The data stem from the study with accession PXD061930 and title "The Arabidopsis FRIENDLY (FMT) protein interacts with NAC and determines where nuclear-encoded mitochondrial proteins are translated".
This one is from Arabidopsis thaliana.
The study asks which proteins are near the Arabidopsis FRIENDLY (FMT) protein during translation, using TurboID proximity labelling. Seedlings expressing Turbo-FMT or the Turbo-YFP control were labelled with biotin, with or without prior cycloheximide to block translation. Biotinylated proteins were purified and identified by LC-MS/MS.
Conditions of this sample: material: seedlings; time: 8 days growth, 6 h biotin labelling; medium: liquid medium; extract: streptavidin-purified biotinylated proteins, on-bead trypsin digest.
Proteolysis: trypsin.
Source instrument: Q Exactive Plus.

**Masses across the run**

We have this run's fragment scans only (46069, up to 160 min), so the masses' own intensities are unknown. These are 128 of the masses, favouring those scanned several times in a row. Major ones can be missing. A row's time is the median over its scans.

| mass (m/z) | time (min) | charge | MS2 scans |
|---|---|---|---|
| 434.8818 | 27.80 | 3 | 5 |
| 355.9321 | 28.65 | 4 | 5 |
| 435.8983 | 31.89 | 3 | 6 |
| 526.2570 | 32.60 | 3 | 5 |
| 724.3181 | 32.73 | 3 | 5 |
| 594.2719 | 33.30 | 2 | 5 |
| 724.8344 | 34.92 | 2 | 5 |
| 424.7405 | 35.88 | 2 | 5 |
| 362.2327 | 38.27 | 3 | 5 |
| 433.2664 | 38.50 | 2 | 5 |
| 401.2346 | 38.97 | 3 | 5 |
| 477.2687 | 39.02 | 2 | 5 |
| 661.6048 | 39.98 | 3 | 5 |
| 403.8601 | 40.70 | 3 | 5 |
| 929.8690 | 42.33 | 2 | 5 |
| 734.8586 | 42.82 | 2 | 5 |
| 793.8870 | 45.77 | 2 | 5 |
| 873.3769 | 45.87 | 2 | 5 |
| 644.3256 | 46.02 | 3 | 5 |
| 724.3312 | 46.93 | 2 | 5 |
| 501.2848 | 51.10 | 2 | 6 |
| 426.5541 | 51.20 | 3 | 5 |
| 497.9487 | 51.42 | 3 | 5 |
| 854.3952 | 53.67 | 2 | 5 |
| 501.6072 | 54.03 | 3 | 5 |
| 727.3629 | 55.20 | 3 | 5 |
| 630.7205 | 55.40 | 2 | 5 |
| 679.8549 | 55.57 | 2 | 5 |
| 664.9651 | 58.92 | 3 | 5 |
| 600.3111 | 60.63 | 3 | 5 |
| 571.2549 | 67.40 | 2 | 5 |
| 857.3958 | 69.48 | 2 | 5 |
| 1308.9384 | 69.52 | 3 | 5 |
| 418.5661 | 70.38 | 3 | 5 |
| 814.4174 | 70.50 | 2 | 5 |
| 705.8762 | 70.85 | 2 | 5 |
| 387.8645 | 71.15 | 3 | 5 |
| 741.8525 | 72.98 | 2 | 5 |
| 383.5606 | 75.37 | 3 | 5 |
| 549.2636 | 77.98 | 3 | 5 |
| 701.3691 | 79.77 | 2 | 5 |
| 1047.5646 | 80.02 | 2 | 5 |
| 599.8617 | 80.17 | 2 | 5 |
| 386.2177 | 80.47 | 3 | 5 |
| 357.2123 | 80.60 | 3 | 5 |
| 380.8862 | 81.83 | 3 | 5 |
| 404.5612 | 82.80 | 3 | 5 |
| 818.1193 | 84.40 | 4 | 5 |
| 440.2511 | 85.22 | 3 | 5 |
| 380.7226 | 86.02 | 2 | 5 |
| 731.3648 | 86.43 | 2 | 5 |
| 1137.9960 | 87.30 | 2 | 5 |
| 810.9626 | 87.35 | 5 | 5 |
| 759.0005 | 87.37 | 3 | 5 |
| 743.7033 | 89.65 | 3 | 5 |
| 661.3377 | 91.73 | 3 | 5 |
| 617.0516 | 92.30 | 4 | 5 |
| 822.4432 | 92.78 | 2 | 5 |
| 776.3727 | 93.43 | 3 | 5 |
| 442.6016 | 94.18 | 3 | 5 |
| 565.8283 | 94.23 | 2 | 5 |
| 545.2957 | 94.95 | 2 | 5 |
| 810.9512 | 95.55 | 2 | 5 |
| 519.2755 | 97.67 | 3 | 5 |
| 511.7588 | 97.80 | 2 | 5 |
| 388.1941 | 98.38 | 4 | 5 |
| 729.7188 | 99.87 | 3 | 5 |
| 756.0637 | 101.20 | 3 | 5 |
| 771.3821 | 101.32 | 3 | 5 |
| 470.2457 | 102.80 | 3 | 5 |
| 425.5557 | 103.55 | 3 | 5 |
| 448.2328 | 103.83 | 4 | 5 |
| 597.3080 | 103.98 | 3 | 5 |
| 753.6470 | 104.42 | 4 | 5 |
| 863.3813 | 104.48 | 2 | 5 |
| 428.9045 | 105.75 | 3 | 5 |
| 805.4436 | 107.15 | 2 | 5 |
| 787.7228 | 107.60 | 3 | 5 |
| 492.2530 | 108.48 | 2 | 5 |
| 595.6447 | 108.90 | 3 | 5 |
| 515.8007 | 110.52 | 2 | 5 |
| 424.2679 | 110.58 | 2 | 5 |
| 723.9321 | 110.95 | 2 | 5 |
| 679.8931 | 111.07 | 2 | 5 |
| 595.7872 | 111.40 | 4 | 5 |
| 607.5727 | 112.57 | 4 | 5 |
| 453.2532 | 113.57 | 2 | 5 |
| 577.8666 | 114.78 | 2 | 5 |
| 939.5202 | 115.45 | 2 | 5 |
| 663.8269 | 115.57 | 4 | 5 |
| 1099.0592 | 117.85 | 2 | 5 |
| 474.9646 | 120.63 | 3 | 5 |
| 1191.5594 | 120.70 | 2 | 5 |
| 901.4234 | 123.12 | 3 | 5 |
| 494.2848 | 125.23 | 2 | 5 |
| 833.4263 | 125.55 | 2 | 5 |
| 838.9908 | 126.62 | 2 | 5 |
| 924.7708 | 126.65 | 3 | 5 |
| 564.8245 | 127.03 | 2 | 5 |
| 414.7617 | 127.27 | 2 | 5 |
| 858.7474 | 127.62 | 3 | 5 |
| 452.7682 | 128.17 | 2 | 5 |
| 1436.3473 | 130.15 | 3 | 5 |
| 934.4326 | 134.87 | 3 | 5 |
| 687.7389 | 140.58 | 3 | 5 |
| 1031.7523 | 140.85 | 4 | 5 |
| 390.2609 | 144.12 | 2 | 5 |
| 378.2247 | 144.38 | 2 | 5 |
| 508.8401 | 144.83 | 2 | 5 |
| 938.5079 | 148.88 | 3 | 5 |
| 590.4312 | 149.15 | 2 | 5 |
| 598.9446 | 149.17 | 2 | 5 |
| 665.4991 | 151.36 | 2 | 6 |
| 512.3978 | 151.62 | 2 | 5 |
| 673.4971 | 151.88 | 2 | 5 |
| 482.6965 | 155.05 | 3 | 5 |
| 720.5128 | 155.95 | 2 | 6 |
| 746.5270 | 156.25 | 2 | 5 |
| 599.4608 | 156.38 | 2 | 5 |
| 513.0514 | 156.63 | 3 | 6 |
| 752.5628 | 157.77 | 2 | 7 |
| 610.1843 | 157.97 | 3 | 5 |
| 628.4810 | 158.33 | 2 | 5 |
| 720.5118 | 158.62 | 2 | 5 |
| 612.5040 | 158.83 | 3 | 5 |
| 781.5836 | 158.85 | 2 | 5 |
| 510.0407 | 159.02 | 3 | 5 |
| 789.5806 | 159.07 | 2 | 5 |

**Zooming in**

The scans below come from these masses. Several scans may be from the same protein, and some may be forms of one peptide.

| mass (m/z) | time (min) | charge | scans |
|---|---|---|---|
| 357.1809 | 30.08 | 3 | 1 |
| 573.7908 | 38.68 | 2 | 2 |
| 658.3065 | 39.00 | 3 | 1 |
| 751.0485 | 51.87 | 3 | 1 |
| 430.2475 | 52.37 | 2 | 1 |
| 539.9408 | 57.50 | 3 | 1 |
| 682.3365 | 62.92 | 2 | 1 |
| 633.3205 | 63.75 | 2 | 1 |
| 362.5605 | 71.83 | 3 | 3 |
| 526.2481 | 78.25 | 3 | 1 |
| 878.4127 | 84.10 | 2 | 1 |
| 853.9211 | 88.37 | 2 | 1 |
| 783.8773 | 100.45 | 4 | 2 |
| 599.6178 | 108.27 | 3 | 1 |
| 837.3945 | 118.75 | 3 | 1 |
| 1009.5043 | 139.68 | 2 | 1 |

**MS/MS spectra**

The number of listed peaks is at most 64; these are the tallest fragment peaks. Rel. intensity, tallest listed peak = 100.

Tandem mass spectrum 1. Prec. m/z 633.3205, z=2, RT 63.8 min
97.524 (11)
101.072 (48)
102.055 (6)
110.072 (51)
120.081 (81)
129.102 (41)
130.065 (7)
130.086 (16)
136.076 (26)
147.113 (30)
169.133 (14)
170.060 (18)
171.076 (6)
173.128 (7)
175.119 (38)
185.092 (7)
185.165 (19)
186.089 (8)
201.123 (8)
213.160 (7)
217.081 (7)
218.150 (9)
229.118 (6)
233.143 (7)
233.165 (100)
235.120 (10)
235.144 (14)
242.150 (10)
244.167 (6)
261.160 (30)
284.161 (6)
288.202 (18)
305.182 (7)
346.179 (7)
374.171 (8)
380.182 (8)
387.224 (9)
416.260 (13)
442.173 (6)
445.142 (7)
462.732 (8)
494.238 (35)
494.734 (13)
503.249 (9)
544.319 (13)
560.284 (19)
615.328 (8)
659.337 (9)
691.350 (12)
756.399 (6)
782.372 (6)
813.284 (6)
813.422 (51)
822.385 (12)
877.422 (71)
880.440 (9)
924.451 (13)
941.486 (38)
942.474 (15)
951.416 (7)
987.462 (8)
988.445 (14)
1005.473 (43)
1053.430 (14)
Likeliest peptide: FLQGEM(+15.99)QQLR
Conf.: 0.99
Annotated peaks:
97.524 (11) <?>
101.072 (48) <imm Q>
102.055 (6) <imm E>
110.072 (51) <?>
120.081 (81) <imm F>
129.102 (41) <?>
130.065 (7) <?>
130.086 (16) <?>
136.076 (26) <?>
147.113 (30) <?>
169.133 (14) <?>
170.060 (18) <?>
171.076 (6) <?>
173.128 (7) <?>
175.119 (38) <y1>
185.092 (7) <?>
185.165 (19) <?>
186.089 (8) <internal QG>
201.123 (8) <?>
213.160 (7) <?>
217.081 (7) <?>
218.150 (9) <?>
229.118 (6) <?>
233.143 (7) <?>
233.165 (100) <a2>
235.120 (10) <?>
235.144 (14) <?>
242.150 (10) <internal LQ>
244.167 (6) <?>
261.160 (30) <b2>
284.161 (6) <?>
288.202 (18) <y2>
305.182 (7) <?>
346.179 (7) <y5²⁺>
374.171 (8) <?>
380.182 (8) <?>
387.224 (9) <?>
416.260 (13) <y3>
442.173 (6) <?>
445.142 (7) <?>
462.732 (8) <?>
494.238 (35) <y8-H2O²⁺>
494.734 (13) <y8-NH3²⁺>
503.249 (9) <y8²⁺>
544.319 (13) <y4>
560.284 (19) <?>
615.328 (8) <?>
659.337 (9) <?>
691.350 (12) <y5>
756.399 (6) <y6-CH4SO>
782.372 (6) <?>
813.284 (6) <?>
813.422 (51) <y7-CH4SO>
822.385 (12) <?>
877.422 (71) <y7>
880.440 (9) <?>
924.451 (13) <?>
941.486 (38) <?>
942.474 (15) <?>
951.416 (7) <?>
987.462 (8) <y8-H2O>
988.445 (14) <y8-NH3>
1005.473 (43) <y8>
1053.430 (14) <?>

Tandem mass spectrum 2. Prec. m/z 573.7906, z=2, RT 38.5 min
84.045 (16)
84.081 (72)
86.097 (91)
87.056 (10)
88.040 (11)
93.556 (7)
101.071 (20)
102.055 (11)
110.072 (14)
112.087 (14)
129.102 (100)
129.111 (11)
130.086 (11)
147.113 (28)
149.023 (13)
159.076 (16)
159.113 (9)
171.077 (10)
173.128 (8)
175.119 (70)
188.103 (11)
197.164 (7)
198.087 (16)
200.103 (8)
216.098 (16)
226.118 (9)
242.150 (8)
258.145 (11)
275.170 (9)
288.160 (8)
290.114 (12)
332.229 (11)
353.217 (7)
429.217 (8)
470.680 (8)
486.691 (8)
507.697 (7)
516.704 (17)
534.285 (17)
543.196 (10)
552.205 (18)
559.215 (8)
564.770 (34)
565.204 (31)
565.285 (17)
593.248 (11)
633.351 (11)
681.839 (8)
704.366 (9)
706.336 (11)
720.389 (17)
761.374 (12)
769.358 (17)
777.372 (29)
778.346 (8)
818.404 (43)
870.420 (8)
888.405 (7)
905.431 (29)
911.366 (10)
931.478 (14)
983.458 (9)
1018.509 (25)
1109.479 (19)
Likeliest peptide: QSIGGSDNLQK
Conf.: 0.99
Annotated peaks:
84.045 (16) <imm Q-NH3>
84.081 (72) <imm K-NH3>
86.097 (91) <imm L/I>
87.056 (10) <imm N>
88.040 (11) <imm D>
93.556 (7) <?>
101.071 (20) <a1>
102.055 (11) <?>
110.072 (14) <?>
112.087 (14) <?>
129.102 (100) <y1-H2O>
129.111 (11) <?>
130.086 (11) <y1-NH3>
147.113 (28) <y1>
149.023 (13) <?>
159.076 (16) <?>
159.113 (9) <?>
171.077 (10) <?>
173.128 (8) <?>
175.119 (70) <?>
188.103 (11) <a2>
197.164 (7) <?>
198.087 (16) <b2-H2O>
200.103 (8) <?>
216.098 (16) <b2>
226.118 (9) <?>
242.150 (8) <?>
258.145 (11) <y2-NH3>
275.170 (9) <y2>
288.160 (8) <?>
290.114 (12) <?>
332.229 (11) <?>
353.217 (7) <?>
429.217 (8) <?>
470.680 (8) <?>
486.691 (8) <?>
507.697 (7) <?>
516.704 (17) <?>
534.285 (17) <?>
543.196 (10) <?>
552.205 (18) <?>
559.215 (8) <?>
564.770 (34) <?>
565.204 (31) <?>
565.285 (17) <prec-NH3²⁺>
593.248 (11) <?>
633.351 (11) <?>
681.839 (8) <?>
704.366 (9) <y6>
706.336 (11) <?>
720.389 (17) <?>
761.374 (12) <y7>
769.358 (17) <?>
777.372 (29) <?>
778.346 (8) <?>
818.404 (43) <y8>
870.420 (8) <?>
888.405 (7) <?>
905.431 (29) <?>
911.366 (10) <?>
931.478 (14) <y9>
983.458 (9) <b10-NH3>
1018.509 (25) <y10>
1109.479 (19) <?>

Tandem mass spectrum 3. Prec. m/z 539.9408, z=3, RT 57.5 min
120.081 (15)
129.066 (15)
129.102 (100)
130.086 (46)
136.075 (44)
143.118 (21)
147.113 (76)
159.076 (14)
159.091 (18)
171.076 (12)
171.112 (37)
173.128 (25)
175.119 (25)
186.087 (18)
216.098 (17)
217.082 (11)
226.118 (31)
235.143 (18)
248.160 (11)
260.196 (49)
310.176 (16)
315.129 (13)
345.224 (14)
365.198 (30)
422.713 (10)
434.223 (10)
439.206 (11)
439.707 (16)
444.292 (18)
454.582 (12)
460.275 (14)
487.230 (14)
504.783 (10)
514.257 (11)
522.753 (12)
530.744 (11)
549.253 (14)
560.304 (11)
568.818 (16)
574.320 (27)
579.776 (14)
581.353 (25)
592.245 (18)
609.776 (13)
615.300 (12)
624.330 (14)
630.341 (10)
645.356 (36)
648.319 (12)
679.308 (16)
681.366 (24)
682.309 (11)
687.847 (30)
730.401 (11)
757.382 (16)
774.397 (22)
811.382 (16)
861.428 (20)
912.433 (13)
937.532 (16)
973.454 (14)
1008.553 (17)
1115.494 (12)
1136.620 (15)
Likeliest peptide: DKDRELSEANAEIK
Conf.: 0.99
Annotated peaks:
120.081 (15) <?>
129.066 (15) <?>
129.102 (100) <y1-H2O>
130.086 (46) <y1-NH3>
136.075 (44) <?>
143.118 (21) <?>
147.113 (76) <y1>
159.076 (14) <?>
159.091 (18) <?>
171.076 (12) <b3-H2O²⁺>
171.112 (37) <?>
173.128 (25) <?>
175.119 (25) <?>
186.087 (18) <?>
216.098 (17) <?>
217.082 (11) <?>
226.118 (31) <b2-H2O>
235.143 (18) <?>
248.160 (11) <?>
260.196 (49) <y2>
310.176 (16) <?>
315.129 (13) <internal EAN>
345.224 (14) <?>
365.198 (30) <?>
422.713 (10) <b7²⁺>
434.223 (10) <?>
439.206 (11) <?>
439.707 (16) <?>
444.292 (18) <?>
454.582 (12) <?>
460.275 (14) <y4>
487.230 (14) <b8²⁺>
504.783 (10) <?>
514.257 (11) <?>
522.753 (12) <b9²⁺>
530.744 (11) <?>
549.253 (14) <?>
560.304 (11) <?>
568.818 (16) <?>
574.320 (27) <y5>
579.776 (14) <b10²⁺>
581.353 (25) <?>
592.245 (18) <?>
609.776 (13) <?>
615.300 (12) <b11²⁺>
624.330 (14) <?>
630.341 (10) <y11²⁺>
645.356 (36) <y6>
648.319 (12) <?>
679.308 (16) <?>
681.366 (24) <?>
682.309 (11) <?>
687.847 (30) <y12²⁺>
730.401 (11) <?>
757.382 (16) <b6>
774.397 (22) <y7>
811.382 (16) <?>
861.428 (20) <y8>
912.433 (13) <?>
937.532 (16) <?>
973.454 (14) <b8>
1008.553 (17) <?>
1115.494 (12) <?>
1136.620 (15) <?>

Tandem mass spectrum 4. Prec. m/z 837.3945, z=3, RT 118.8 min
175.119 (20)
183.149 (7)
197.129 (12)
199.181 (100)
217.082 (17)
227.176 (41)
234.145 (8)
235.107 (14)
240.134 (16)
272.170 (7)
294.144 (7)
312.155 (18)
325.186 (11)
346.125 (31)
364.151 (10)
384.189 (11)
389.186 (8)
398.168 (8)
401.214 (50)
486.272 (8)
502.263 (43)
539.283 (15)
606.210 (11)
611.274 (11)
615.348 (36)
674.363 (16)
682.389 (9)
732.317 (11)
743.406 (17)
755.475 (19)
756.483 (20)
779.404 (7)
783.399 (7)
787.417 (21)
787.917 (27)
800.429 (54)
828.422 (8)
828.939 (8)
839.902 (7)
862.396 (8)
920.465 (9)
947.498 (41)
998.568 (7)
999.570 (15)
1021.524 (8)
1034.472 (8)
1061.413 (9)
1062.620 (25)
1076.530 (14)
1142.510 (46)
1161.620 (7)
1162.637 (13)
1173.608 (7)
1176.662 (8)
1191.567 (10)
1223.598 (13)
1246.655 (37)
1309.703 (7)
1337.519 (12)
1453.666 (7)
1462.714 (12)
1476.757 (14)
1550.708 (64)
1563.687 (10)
Likeliest peptide: LISEEMEKPDDFEFGQLTPER
Conf.: 0.99
Annotated peaks:
175.119 (20) <y1>
183.149 (7) <?>
197.129 (12) <?>
199.181 (100) <a2>
217.082 (17) <internal SE>
227.176 (41) <b2>
234.145 (8) <?>
235.107 (14) <?>
240.134 (16) <?>
272.170 (7) <?>
294.144 (7) <?>
312.155 (18) <?>
325.186 (11) <?>
346.125 (31) <internal SEE>
364.151 (10) <?>
384.189 (11) <y3-NH3>
389.186 (8) <internal MEK>
398.168 (8) <?>
401.214 (50) <y3>
486.272 (8) <?>
502.263 (43) <y4>
539.283 (15) <?>
606.210 (11) <?>
611.274 (11) <?>
615.348 (36) <y5>
674.363 (16) <?>
682.389 (9) <?>
732.317 (11) <?>
743.406 (17) <y6>
755.475 (19) <?>
756.483 (20) <?>
779.404 (7) <?>
783.399 (7) <y7-NH3>
787.417 (21) <?>
787.917 (27) <?>
800.429 (54) <y7>
828.422 (8) <?>
828.939 (8) <?>
839.902 (7) <y14²⁺>
862.396 (8) <?>
920.465 (9) <?>
947.498 (41) <y8>
998.568 (7) <?>
999.570 (15) <?>
1021.524 (8) <?>
1034.472 (8) <y17²⁺>
1061.413 (9) <?>
1062.620 (25) <?>
1076.530 (14) <y9>
1142.510 (46) <y19²⁺>
1161.620 (7) <?>
1162.637 (13) <?>
1173.608 (7) <?>
1176.662 (8) <?>
1191.567 (10) <?>
1223.598 (13) <y10>
1246.655 (37) <?>
1309.703 (7) <?>
1337.519 (12) <?>
1453.666 (7) <y12>
1462.714 (12) <?>
1476.757 (14) <?>
1550.708 (64) <y13>
1563.687 (10) <b13>

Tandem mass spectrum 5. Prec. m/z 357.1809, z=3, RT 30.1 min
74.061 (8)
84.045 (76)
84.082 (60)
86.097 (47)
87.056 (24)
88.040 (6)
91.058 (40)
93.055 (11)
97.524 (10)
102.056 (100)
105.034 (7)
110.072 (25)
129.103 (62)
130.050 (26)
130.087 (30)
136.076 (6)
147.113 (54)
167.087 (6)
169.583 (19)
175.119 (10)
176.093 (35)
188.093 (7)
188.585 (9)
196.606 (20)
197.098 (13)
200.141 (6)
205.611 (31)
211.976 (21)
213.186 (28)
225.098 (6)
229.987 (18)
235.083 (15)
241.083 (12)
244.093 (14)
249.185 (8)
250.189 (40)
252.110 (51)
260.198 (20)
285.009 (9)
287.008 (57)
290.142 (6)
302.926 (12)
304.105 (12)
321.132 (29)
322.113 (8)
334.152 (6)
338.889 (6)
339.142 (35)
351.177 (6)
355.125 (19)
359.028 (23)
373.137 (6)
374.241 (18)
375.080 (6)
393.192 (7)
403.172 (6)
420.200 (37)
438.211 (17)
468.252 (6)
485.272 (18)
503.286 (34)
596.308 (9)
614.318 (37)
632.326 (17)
Likeliest peptide: NHSVEENLK
Conf.: 0.99
Annotated peaks:
74.061 (8) <y1²⁺>
84.045 (76) <imm E-H2O>
84.082 (60) <imm K-NH3>
86.097 (47) <imm L/I>
87.056 (24) <a1>
88.040 (6) <?>
91.058 (40) <?>
93.055 (11) <?>
97.524 (10) <?>
102.056 (100) <imm E>
105.034 (7) <?>
110.072 (25) <imm H>
129.103 (62) <y1-H2O>
130.050 (26) <?>
130.087 (30) <y1-NH3>
136.076 (6) <?>
147.113 (54) <y1>
167.087 (6) <?>
169.583 (19) <?>
175.119 (10) <?>
176.093 (35) <?>
188.093 (7) <?>
188.585 (9) <?>
196.606 (20) <?>
197.098 (13) <?>
200.141 (6) <?>
205.611 (31) <?>
211.976 (21) <?>
213.186 (28) <?>
225.098 (6) <?>
229.987 (18) <?>
235.083 (15) <b2-NH3>
241.083 (12) <?>
244.093 (14) <?>
249.185 (8) <?>
250.189 (40) <?>
252.110 (51) <b2>
260.198 (20) <y2>
285.009 (9) <?>
287.008 (57) <?>
290.142 (6) <?>
302.926 (12) <?>
304.105 (12) <?>
321.132 (29) <b3-H2O>
322.113 (8) <b3-NH3>
334.152 (6) <?>
338.889 (6) <?>
339.142 (35) <b3>
351.177 (6) <prec-H2O³⁺>
355.125 (19) <internal EEN-H2O>
359.028 (23) <?>
373.137 (6) <internal EEN>
374.241 (18) <y3>
375.080 (6) <?>
393.192 (7) <?>
403.172 (6) <?>
420.200 (37) <b4-H2O>
438.211 (17) <b4>
468.252 (6) <?>
485.272 (18) <y4-H2O>
503.286 (34) <y4>
596.308 (9) <?>
614.318 (37) <y5-H2O>
632.326 (17) <y5>

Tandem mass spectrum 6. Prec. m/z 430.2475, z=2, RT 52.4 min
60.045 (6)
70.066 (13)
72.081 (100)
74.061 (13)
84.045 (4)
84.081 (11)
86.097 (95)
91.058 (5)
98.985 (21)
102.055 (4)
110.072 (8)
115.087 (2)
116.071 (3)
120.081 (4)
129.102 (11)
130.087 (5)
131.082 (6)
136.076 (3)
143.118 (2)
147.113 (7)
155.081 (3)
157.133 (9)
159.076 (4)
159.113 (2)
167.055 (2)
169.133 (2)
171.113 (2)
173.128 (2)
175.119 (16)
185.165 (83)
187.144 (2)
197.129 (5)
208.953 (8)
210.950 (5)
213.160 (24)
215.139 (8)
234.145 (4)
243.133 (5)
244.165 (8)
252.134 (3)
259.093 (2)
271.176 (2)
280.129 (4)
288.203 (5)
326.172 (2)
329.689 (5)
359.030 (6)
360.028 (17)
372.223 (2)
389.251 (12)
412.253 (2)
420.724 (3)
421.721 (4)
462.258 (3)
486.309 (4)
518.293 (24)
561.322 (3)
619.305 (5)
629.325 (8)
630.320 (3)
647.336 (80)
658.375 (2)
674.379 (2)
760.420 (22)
Likeliest peptide: VLEETLR
Conf.: 0.99
Annotated peaks:
60.045 (6) <?>
70.066 (13) <?>
72.081 (100) <imm V>
74.061 (13) <imm T>
84.045 (4) <imm E-H2O>
84.081 (11) <?>
86.097 (95) <imm L/I>
91.058 (5) <?>
98.985 (21) <?>
102.055 (4) <imm E>
110.072 (8) <?>
115.087 (2) <?>
116.071 (3) <?>
120.081 (4) <?>
129.102 (11) <?>
130.087 (5) <?>
131.082 (6) <?>
136.076 (3) <?>
143.118 (2) <?>
147.113 (7) <?>
155.081 (3) <?>
157.133 (9) <?>
159.076 (4) <?>
159.113 (2) <?>
167.055 (2) <?>
169.133 (2) <?>
171.113 (2) <?>
173.128 (2) <?>
175.119 (16) <y1>
185.165 (83) <a2>
187.144 (2) <internal TL-CO>
197.129 (5) <internal TL-H2O>
208.953 (8) <?>
210.950 (5) <?>
213.160 (24) <b2>
215.139 (8) <internal TL>
234.145 (4) <?>
243.133 (5) <internal LE>
244.165 (8) <?>
252.134 (3) <?>
259.093 (2) <internal EE>
271.176 (2) <y2-NH3>
280.129 (4) <?>
288.203 (5) <y2>
326.172 (2) <?>
329.689 (5) <?>
359.030 (6) <?>
360.028 (17) <?>
372.223 (2) <y3-NH3>
389.251 (12) <y3>
412.253 (2) <?>
420.724 (3) <?>
421.721 (4) <?>
462.258 (3) <?>
486.309 (4) <?>
518.293 (24) <y4>
561.322 (3) <?>
619.305 (5) <?>
629.325 (8) <y5-H2O>
630.320 (3) <?>
647.336 (80) <y5>
658.375 (2) <?>
674.379 (2) <?>
760.420 (22) <y6>

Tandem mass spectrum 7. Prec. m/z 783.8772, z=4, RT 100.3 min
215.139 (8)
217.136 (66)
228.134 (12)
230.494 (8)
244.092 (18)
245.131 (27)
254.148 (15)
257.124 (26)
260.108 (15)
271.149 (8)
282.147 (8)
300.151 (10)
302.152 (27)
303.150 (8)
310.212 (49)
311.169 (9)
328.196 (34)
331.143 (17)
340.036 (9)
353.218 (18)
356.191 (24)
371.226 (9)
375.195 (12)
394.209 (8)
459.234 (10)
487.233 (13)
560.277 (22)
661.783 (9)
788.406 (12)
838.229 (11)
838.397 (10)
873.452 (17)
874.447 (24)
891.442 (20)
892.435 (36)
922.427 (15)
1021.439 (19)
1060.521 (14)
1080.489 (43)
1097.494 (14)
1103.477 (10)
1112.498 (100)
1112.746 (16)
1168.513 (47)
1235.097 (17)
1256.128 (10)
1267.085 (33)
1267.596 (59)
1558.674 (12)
Likeliest peptide: unknown

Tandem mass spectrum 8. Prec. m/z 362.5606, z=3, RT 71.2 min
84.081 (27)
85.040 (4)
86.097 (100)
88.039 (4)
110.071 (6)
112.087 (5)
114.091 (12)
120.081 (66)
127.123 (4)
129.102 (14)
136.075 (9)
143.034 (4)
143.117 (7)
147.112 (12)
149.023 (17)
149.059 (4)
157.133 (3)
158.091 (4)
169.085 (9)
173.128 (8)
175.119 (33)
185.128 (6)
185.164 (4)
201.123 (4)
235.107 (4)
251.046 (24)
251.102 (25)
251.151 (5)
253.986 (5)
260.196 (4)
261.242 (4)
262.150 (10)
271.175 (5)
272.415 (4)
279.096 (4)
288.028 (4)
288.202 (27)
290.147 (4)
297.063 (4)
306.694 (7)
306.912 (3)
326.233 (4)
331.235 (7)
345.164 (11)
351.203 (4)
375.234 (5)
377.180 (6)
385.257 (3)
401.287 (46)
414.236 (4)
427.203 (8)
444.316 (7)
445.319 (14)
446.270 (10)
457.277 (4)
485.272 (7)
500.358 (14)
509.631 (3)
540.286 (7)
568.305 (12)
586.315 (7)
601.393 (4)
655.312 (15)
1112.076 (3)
Likeliest peptide: KLN(+0.98)GATVLLR
Conf.: 0.95
Annotated peaks:
84.081 (27) <imm K-NH3>
85.040 (4) <?>
86.097 (100) <imm L/I>
88.039 (4) <?>
110.071 (6) <?>
112.087 (5) <imm R-NH3>
114.091 (12) <?>
120.081 (66) <?>
127.123 (4) <?>
129.102 (14) <?>
136.075 (9) <?>
143.034 (4) <?>
143.117 (7) <?>
147.112 (12) <?>
149.023 (17) <?>
149.059 (4) <?>
157.133 (3) <?>
158.091 (4) <y1-NH3>
169.085 (9) <?>
173.128 (8) <?>
175.119 (33) <y1>
185.128 (6) <?>
185.164 (4) <?>
201.123 (4) <?>
235.107 (4) <?>
251.046 (24) <?>
251.102 (25) <?>
251.151 (5) <?>
253.986 (5) <?>
260.196 (4) <?>
261.242 (4) <?>
262.150 (10) <?>
271.175 (5) <y2-NH3>
272.415 (4) <?>
279.096 (4) <?>
288.028 (4) <?>
288.202 (27) <y2>
290.147 (4) <?>
297.063 (4) <?>
306.694 (7) <?>
306.912 (3) <?>
326.233 (4) <?>
331.235 (7) <?>
345.164 (11) <?>
351.203 (4) <?>
375.234 (5) <?>
377.180 (6) <?>
385.257 (3) <?>
401.287 (46) <y3>
414.236 (4) <b4>
427.203 (8) <?>
444.316 (7) <?>
445.319 (14) <?>
446.270 (10) <?>
457.277 (4) <a5>
485.272 (7) <b5>
500.358 (14) <y4>
509.631 (3) <?>
540.286 (7) <?>
568.305 (12) <b6-H2O>
586.315 (7) <b6>
601.393 (4) <y5>
655.312 (15) <?>
1112.076 (3) <?>

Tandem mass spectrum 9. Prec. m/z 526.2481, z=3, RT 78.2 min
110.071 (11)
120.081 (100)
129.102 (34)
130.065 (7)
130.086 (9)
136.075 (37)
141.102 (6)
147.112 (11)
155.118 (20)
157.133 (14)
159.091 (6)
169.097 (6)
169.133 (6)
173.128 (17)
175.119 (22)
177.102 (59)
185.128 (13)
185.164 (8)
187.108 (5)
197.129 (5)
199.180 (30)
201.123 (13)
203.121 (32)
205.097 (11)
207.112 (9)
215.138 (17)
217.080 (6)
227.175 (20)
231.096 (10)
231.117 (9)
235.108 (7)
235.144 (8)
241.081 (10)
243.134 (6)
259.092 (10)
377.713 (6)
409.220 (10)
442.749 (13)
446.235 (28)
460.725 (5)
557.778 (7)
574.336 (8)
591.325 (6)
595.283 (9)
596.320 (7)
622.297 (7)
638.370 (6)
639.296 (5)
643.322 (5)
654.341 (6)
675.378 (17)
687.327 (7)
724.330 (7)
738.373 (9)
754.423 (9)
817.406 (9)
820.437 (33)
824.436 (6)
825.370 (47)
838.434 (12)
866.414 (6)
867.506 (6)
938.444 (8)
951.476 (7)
Likeliest peptide: GFEEEFYTKPSSR
Conf.: 0.99
Annotated peaks:
110.071 (11) <?>
120.081 (100) <imm F>
129.102 (34) <?>
130.065 (7) <?>
130.086 (9) <?>
136.075 (37) <imm Y>
141.102 (6) <?>
147.112 (11) <?>
155.118 (20) <?>
157.133 (14) <?>
159.091 (6) <?>
169.097 (6) <?>
169.133 (6) <?>
173.128 (17) <?>
175.119 (22) <y1>
177.102 (59) <a2>
185.128 (13) <?>
185.164 (8) <?>
187.108 (5) <?>
197.129 (5) <?>
199.180 (30) <?>
201.123 (13) <?>
203.121 (32) <?>
205.097 (11) <b2>
207.112 (9) <?>
215.138 (17) <?>
217.080 (6) <?>
227.175 (20) <?>
231.096 (10) <?>
231.117 (9) <?>
235.108 (7) <?>
235.144 (8) <?>
241.081 (10) <?>
243.134 (6) <?>
259.092 (10) <?>
377.713 (6) <?>
409.220 (10) <?>
442.749 (13) <?>
446.235 (28) <y4>
460.725 (5) <?>
557.778 (7) <y9²⁺>
574.336 (8) <?>
591.325 (6) <?>
595.283 (9) <?>
596.320 (7) <?>
622.297 (7) <y10²⁺>
638.370 (6) <?>
639.296 (5) <?>
643.322 (5) <?>
654.341 (6) <?>
675.378 (17) <y6>
687.327 (7) <?>
724.330 (7) <?>
738.373 (9) <?>
754.423 (9) <?>
817.406 (9) <?>
820.437 (33) <y7-H2O>
824.436 (6) <?>
825.370 (47) <?>
838.434 (12) <y7>
866.414 (6) <?>
867.506 (6) <?>
938.444 (8) <?>
951.476 (7) <?>

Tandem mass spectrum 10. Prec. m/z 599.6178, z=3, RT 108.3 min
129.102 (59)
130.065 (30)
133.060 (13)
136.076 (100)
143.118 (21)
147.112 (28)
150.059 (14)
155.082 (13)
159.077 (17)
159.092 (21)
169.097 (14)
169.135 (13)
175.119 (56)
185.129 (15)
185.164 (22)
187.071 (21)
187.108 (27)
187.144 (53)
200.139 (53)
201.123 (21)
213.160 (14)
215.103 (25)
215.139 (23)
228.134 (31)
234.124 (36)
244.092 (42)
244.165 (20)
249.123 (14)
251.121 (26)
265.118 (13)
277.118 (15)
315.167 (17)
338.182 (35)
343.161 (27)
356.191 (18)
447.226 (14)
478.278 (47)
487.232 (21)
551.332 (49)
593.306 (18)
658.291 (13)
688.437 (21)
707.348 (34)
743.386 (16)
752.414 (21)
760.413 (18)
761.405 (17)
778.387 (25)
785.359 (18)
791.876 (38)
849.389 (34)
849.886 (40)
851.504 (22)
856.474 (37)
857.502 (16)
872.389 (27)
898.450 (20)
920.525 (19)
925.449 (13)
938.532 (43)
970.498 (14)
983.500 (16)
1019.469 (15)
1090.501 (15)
Likeliest peptide: VDADRWEFANDGFVR
Conf.: 0.99
Annotated peaks:
129.102 (59) <?>
130.065 (30) <?>
133.060 (13) <?>
136.076 (100) <?>
143.118 (21) <?>
147.112 (28) <?>
150.059 (14) <?>
155.082 (13) <?>
159.077 (17) <?>
159.092 (21) <imm W>
169.097 (14) <?>
169.135 (13) <?>
175.119 (56) <y1>
185.129 (15) <?>
185.164 (22) <?>
187.071 (21) <?>
187.108 (27) <a2>
187.144 (53) <?>
200.139 (53) <?>
201.123 (21) <?>
213.160 (14) <?>
215.103 (25) <b2>
215.139 (23) <?>
228.134 (31) <?>
234.124 (36) <?>
244.092 (42) <?>
244.165 (20) <?>
249.123 (14) <?>
251.121 (26) <?>
265.118 (13) <?>
277.118 (15) <?>
315.167 (17) <?>
338.182 (35) <?>
343.161 (27) <?>
356.191 (18) <?>
447.226 (14) <?>
478.278 (47) <y4>
487.232 (21) <?>
551.332 (49) <?>
593.306 (18) <y5>
658.291 (13) <?>
688.437 (21) <?>
707.348 (34) <y6>
743.386 (16) <?>
752.414 (21) <?>
760.413 (18) <?>
761.405 (17) <?>
778.387 (25) <y7>
785.359 (18) <?>
791.876 (38) <y13²⁺>
849.389 (34) <y14²⁺>
849.886 (40) <y14²⁺ 13C>
851.504 (22) <?>
856.474 (37) <?>
857.502 (16) <?>
872.389 (27) <b7>
898.450 (20) <?>
920.525 (19) <?>
925.449 (13) <y8>
938.532 (43) <?>
970.498 (14) <?>
983.500 (16) <?>
1019.469 (15) <b8>
1090.501 (15) <b9>

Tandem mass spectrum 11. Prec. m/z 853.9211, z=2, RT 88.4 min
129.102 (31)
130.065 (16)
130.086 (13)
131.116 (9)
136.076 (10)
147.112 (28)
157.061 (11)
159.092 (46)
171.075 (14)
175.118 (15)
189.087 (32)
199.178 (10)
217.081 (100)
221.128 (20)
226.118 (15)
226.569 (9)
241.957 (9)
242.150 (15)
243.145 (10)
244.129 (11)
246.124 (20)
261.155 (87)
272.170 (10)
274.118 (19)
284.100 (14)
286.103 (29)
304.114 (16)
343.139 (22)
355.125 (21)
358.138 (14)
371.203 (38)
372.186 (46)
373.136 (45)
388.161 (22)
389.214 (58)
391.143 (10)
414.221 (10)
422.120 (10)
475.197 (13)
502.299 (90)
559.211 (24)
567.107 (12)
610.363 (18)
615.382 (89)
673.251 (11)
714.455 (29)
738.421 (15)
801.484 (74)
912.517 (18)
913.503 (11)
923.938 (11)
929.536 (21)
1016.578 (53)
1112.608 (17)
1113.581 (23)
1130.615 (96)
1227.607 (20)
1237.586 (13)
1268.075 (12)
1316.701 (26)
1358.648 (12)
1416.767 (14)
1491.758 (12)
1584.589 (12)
Likeliest peptide: SESSWNSQSVLLQNK
Conf.: 0.99
Annotated peaks:
129.102 (31) <y1-H2O>
130.065 (16) <?>
130.086 (13) <y1-NH3>
131.116 (9) <?>
136.076 (10) <?>
147.112 (28) <y1>
157.061 (11) <?>
159.092 (46) <imm W>
171.075 (14) <?>
175.118 (15) <?>
189.087 (32) <a2>
199.178 (10) <?>
217.081 (100) <b2>
221.128 (20) <?>
226.118 (15) <?>
226.569 (9) <?>
241.957 (9) <?>
242.150 (15) <internal LQ>
243.145 (10) <y2-H2O>
244.129 (11) <y2-NH3>
246.124 (20) <internal SW-CO>
261.155 (87) <y2>
272.170 (10) <?>
274.118 (19) <internal SW>
284.100 (14) <?>
286.103 (29) <b3-H2O>
304.114 (16) <b3>
343.139 (22) <?>
355.125 (21) <?>
358.138 (14) <?>
371.203 (38) <y3-H2O>
372.186 (46) <y3-NH3>
373.136 (45) <b4-H2O>
388.161 (22) <internal SWN>
389.214 (58) <y3>
391.143 (10) <b4>
414.221 (10) <?>
422.120 (10) <?>
475.197 (13) <?>
502.299 (90) <y4>
559.211 (24) <b5-H2O>
567.107 (12) <?>
610.363 (18) <?>
615.382 (89) <y5>
673.251 (11) <b6-H2O>
714.455 (29) <y6>
738.421 (15) <?>
801.484 (74) <y7>
912.517 (18) <y8-NH3>
913.503 (11) <?>
923.938 (11) <?>
929.536 (21) <y8>
1016.578 (53) <y9>
1112.608 (17) <y10-H2O>
1113.581 (23) <y10-NH3>
1130.615 (96) <y10>
1227.607 (20) <?>
1237.586 (13) <?>
1268.075 (12) <?>
1316.701 (26) <y11>
1358.648 (12) <?>
1416.767 (14) <?>
1491.758 (12) <?>
1584.589 (12) <?>

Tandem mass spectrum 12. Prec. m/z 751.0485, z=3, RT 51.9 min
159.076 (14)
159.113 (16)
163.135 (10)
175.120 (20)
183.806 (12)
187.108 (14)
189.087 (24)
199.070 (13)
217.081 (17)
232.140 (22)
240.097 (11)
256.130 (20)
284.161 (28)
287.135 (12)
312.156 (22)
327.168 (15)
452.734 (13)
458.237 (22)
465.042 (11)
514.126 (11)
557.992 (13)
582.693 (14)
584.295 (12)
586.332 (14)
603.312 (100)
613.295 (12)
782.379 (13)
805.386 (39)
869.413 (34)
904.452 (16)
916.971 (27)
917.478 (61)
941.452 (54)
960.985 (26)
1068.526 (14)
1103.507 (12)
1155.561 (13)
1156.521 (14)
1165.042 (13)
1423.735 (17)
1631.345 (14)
Likeliest peptide: unknown

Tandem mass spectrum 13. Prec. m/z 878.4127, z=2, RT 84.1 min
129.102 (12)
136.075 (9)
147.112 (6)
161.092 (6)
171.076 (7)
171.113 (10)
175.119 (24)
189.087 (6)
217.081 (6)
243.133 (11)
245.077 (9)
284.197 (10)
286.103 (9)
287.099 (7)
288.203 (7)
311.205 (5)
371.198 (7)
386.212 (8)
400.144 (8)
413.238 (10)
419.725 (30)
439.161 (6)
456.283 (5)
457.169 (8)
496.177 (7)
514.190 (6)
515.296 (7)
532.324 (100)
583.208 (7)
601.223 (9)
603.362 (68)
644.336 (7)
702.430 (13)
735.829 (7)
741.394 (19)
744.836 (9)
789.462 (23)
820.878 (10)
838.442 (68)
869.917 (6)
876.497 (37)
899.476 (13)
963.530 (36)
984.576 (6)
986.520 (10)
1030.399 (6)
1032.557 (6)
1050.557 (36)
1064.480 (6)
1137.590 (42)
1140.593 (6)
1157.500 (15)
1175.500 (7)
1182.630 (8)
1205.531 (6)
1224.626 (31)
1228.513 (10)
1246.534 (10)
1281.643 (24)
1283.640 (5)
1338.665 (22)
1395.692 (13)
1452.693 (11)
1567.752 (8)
Likeliest peptide: STDGGGGSSSSSSVAPFLR
Conf.: 0.99
Annotated peaks:
129.102 (12) <?>
136.075 (9) <?>
147.112 (6) <?>
161.092 (6) <a2>
171.076 (7) <b2-H2O>
171.113 (10) <internal VA>
175.119 (24) <y1>
189.087 (6) <b2>
217.081 (6) <internal TD>
243.133 (11) <?>
245.077 (9) <?>
284.197 (10) <?>
286.103 (9) <b3-H2O>
287.099 (7) <internal DGGG>
288.203 (7) <y2>
311.205 (5) <?>
371.198 (7) <?>
386.212 (8) <?>
400.144 (8) <b5-H2O>
413.238 (10) <?>
419.725 (30) <?>
439.161 (6) <?>
456.283 (5) <?>
457.169 (8) <b6-H2O>
496.177 (7) <?>
514.190 (6) <b7-H2O>
515.296 (7) <y4-NH3>
532.324 (100) <y4>
583.208 (7) <?>
601.223 (9) <b8-H2O>
603.362 (68) <y5>
644.336 (7) <?>
702.430 (13) <y6>
735.829 (7) <?>
741.394 (19) <?>
744.836 (9) <?>
789.462 (23) <y7>
820.878 (10) <?>
838.442 (68) <?>
869.917 (6) <?>
876.497 (37) <y8>
899.476 (13) <?>
963.530 (36) <y9>
984.576 (6) <?>
986.520 (10) <?>
1030.399 (6) <?>
1032.557 (6) <y10-H2O>
1050.557 (36) <y10>
1064.480 (6) <?>
1137.590 (42) <y11>
1140.593 (6) <?>
1157.500 (15) <?>
1175.500 (7) <?>
1182.630 (8) <?>
1205.531 (6) <?>
1224.626 (31) <y12>
1228.513 (10) <?>
1246.534 (10) <?>
1281.643 (24) <y13>
1283.640 (5) <?>
1338.665 (22) <y14>
1395.692 (13) <y15>
1452.693 (11) <?>
1567.752 (8) <?>

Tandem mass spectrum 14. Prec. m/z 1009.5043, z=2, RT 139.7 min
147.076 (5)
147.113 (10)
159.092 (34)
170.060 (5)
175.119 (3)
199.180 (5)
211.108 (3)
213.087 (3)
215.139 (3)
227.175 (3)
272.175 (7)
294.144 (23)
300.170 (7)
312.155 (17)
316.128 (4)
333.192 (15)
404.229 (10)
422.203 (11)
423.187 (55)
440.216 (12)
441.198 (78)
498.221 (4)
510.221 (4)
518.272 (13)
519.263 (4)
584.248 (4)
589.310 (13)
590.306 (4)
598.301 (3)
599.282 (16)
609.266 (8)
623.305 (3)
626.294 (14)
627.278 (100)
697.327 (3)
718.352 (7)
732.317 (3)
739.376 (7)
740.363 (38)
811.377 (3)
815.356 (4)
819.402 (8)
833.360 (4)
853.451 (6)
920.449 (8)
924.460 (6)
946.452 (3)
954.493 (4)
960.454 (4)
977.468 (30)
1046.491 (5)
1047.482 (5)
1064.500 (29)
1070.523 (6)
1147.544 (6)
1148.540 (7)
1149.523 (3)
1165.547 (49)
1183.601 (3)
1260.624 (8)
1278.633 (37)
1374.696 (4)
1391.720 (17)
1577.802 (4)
Likeliest peptide: no reliable match

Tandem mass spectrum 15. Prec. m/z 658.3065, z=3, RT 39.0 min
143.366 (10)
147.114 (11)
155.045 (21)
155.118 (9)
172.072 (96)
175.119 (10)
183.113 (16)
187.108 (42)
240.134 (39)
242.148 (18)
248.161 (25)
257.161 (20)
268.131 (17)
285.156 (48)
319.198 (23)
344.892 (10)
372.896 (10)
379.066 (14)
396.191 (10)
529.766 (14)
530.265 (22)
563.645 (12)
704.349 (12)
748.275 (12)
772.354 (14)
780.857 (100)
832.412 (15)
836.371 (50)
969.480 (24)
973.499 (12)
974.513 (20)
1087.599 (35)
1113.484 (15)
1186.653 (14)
Likeliest peptide: GNLQGNEYQHQQQEATK
Conf.: 0.99
Annotated peaks:
143.366 (10) <?>
147.114 (11) <y1>
155.045 (21) <b2-NH3>
155.118 (9) <?>
172.072 (96) <b2>
175.119 (10) <?>
183.113 (16) <?>
187.108 (42) <?>
240.134 (39) <?>
242.148 (18) <internal LQ>
248.161 (25) <y2>
257.161 (20) <a3>
268.131 (17) <b3-NH3>
285.156 (48) <b3>
319.198 (23) <y3>
344.892 (10) <?>
372.896 (10) <?>
379.066 (14) <?>
396.191 (10) <b4-NH3>
529.766 (14) <?>
530.265 (22) <?>
563.645 (12) <?>
704.349 (12) <?>
748.275 (12) <?>
772.354 (14) <?>
780.857 (100) <y13²⁺>
832.412 (15) <y7>
836.371 (50) <y14-NH3²⁺>
969.480 (24) <y8>
973.499 (12) <?>
974.513 (20) <?>
1087.599 (35) <?>
1113.484 (15) <?>
1186.653 (14) <?>

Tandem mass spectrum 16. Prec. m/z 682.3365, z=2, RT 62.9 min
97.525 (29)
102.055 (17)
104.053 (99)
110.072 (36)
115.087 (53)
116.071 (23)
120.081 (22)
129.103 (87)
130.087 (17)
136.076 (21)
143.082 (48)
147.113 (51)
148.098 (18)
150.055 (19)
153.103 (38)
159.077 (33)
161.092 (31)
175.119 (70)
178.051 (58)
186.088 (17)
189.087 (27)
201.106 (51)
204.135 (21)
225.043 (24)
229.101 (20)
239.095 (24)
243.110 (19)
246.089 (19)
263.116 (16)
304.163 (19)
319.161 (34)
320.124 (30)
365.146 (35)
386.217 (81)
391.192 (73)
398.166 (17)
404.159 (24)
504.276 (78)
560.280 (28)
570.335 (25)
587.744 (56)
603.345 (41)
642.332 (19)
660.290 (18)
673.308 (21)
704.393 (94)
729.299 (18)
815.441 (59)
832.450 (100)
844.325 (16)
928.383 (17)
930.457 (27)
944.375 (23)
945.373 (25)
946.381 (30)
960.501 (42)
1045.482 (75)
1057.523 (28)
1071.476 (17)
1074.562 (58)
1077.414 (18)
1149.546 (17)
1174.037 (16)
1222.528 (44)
Likeliest peptide: TGMNQQTVLSER
Conf.: 0.99
Annotated peaks:
97.525 (29) <?>
102.055 (17) <imm E>
104.053 (99) <imm M>
110.072 (36) <?>
115.087 (53) <?>
116.071 (23) <?>
120.081 (22) <?>
129.103 (87) <?>
130.087 (17) <?>
136.076 (21) <?>
143.082 (48) <?>
147.113 (51) <?>
148.098 (18) <?>
150.055 (19) <?>
153.103 (38) <?>
159.077 (33) <b2>
161.092 (31) <?>
175.119 (70) <y1>
178.051 (58) <?>
186.088 (17) <?>
189.087 (27) <?>
201.106 (51) <?>
204.135 (21) <?>
225.043 (24) <?>
229.101 (20) <?>
239.095 (24) <?>
243.110 (19) <?>
246.089 (19) <?>
263.116 (16) <?>
304.163 (19) <y2>
319.161 (34) <?>
320.124 (30) <?>
365.146 (35) <?>
386.217 (81) <?>
391.192 (73) <y3>
398.166 (17) <?>
404.159 (24) <b4>
504.276 (78) <y4>
560.280 (28) <?>
570.335 (25) <?>
587.744 (56) <?>
603.345 (41) <y5>
642.332 (19) <?>
660.290 (18) <?>
673.308 (21) <?>
704.393 (94) <y6>
729.299 (18) <?>
815.441 (59) <?>
832.450 (100) <y7>
844.325 (16) <?>
928.383 (17) <?>
930.457 (27) <?>
944.375 (23) <?>
945.373 (25) <?>
946.381 (30) <?>
960.501 (42) <y8>
1045.482 (75) <?>
1057.523 (28) <y9-NH3>
1071.476 (17) <?>
1074.562 (58) <y9>
1077.414 (18) <?>
1149.546 (17) <?>
1174.037 (16) <?>
1222.528 (44) <?>

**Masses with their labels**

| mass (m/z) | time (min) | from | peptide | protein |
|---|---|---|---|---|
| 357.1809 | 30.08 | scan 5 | NHSVEENLK | At5g26710 |
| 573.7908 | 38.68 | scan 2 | QSIGGSDNLQK | MAP70.1 |
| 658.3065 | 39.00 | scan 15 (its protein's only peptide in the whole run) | GNLQGNEYQHQQQEATK | SEC16B (rests on one peptide) |
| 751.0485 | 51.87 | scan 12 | unassigned | - |
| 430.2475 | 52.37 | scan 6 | VLEETLR | MAP70.1 (or a close relative) |
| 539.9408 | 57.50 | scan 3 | DKDRELSEANAEIK | MAP70.1 |
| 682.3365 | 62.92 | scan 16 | TGMNQQTVLSER | NUP214 |
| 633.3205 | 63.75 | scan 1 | FLQGEM(+15.99)QQLR | MAP70.1 (or a close relative) |
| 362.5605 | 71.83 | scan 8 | KLN(+0.98)GATVLLR | At5g26710 |
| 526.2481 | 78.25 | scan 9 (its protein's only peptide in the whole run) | GFEEEFYTKPSSR | SKI2 (rests on one peptide) |
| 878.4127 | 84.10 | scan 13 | STDGGGGSSSSSSVAPFLR | HSFA8 |
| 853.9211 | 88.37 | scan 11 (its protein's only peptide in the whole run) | SESSWNSQSVLLQNK | PKS1 (rests on one peptide) |
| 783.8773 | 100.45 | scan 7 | unassigned | - |
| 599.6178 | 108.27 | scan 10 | VDADRWEFANDGFVR | HSFA8 |
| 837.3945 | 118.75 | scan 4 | LISEEMEKPDDFEFGQLTPER | HSFA8 |
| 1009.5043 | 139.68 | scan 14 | unassigned | - |

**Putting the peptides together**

- Scans 1, 2, 3 and 6: 4 peptides of Microtubule-associated protein 70-1 (MAP70.1, Q9C9X0). These scans cover residues 81-94, 344-353, 379-385 and 409-419 of its 622 residues. 2 of the peptides could also come from a close relative.
- Scans 4, 10 and 13: 3 peptides of Heat stress transcription factor A-8 (HSFA8, Q9S7U5). These scans cover residues 4-22, 84-98 and 336-356 of its 374 residues.
- Scans 5 and 8: 2 peptides of Glutamate--tRNA ligase, cytoplasmic (At5g26710, O82462). These scans cover residues 49-58 and 329-337 of its 719 residues.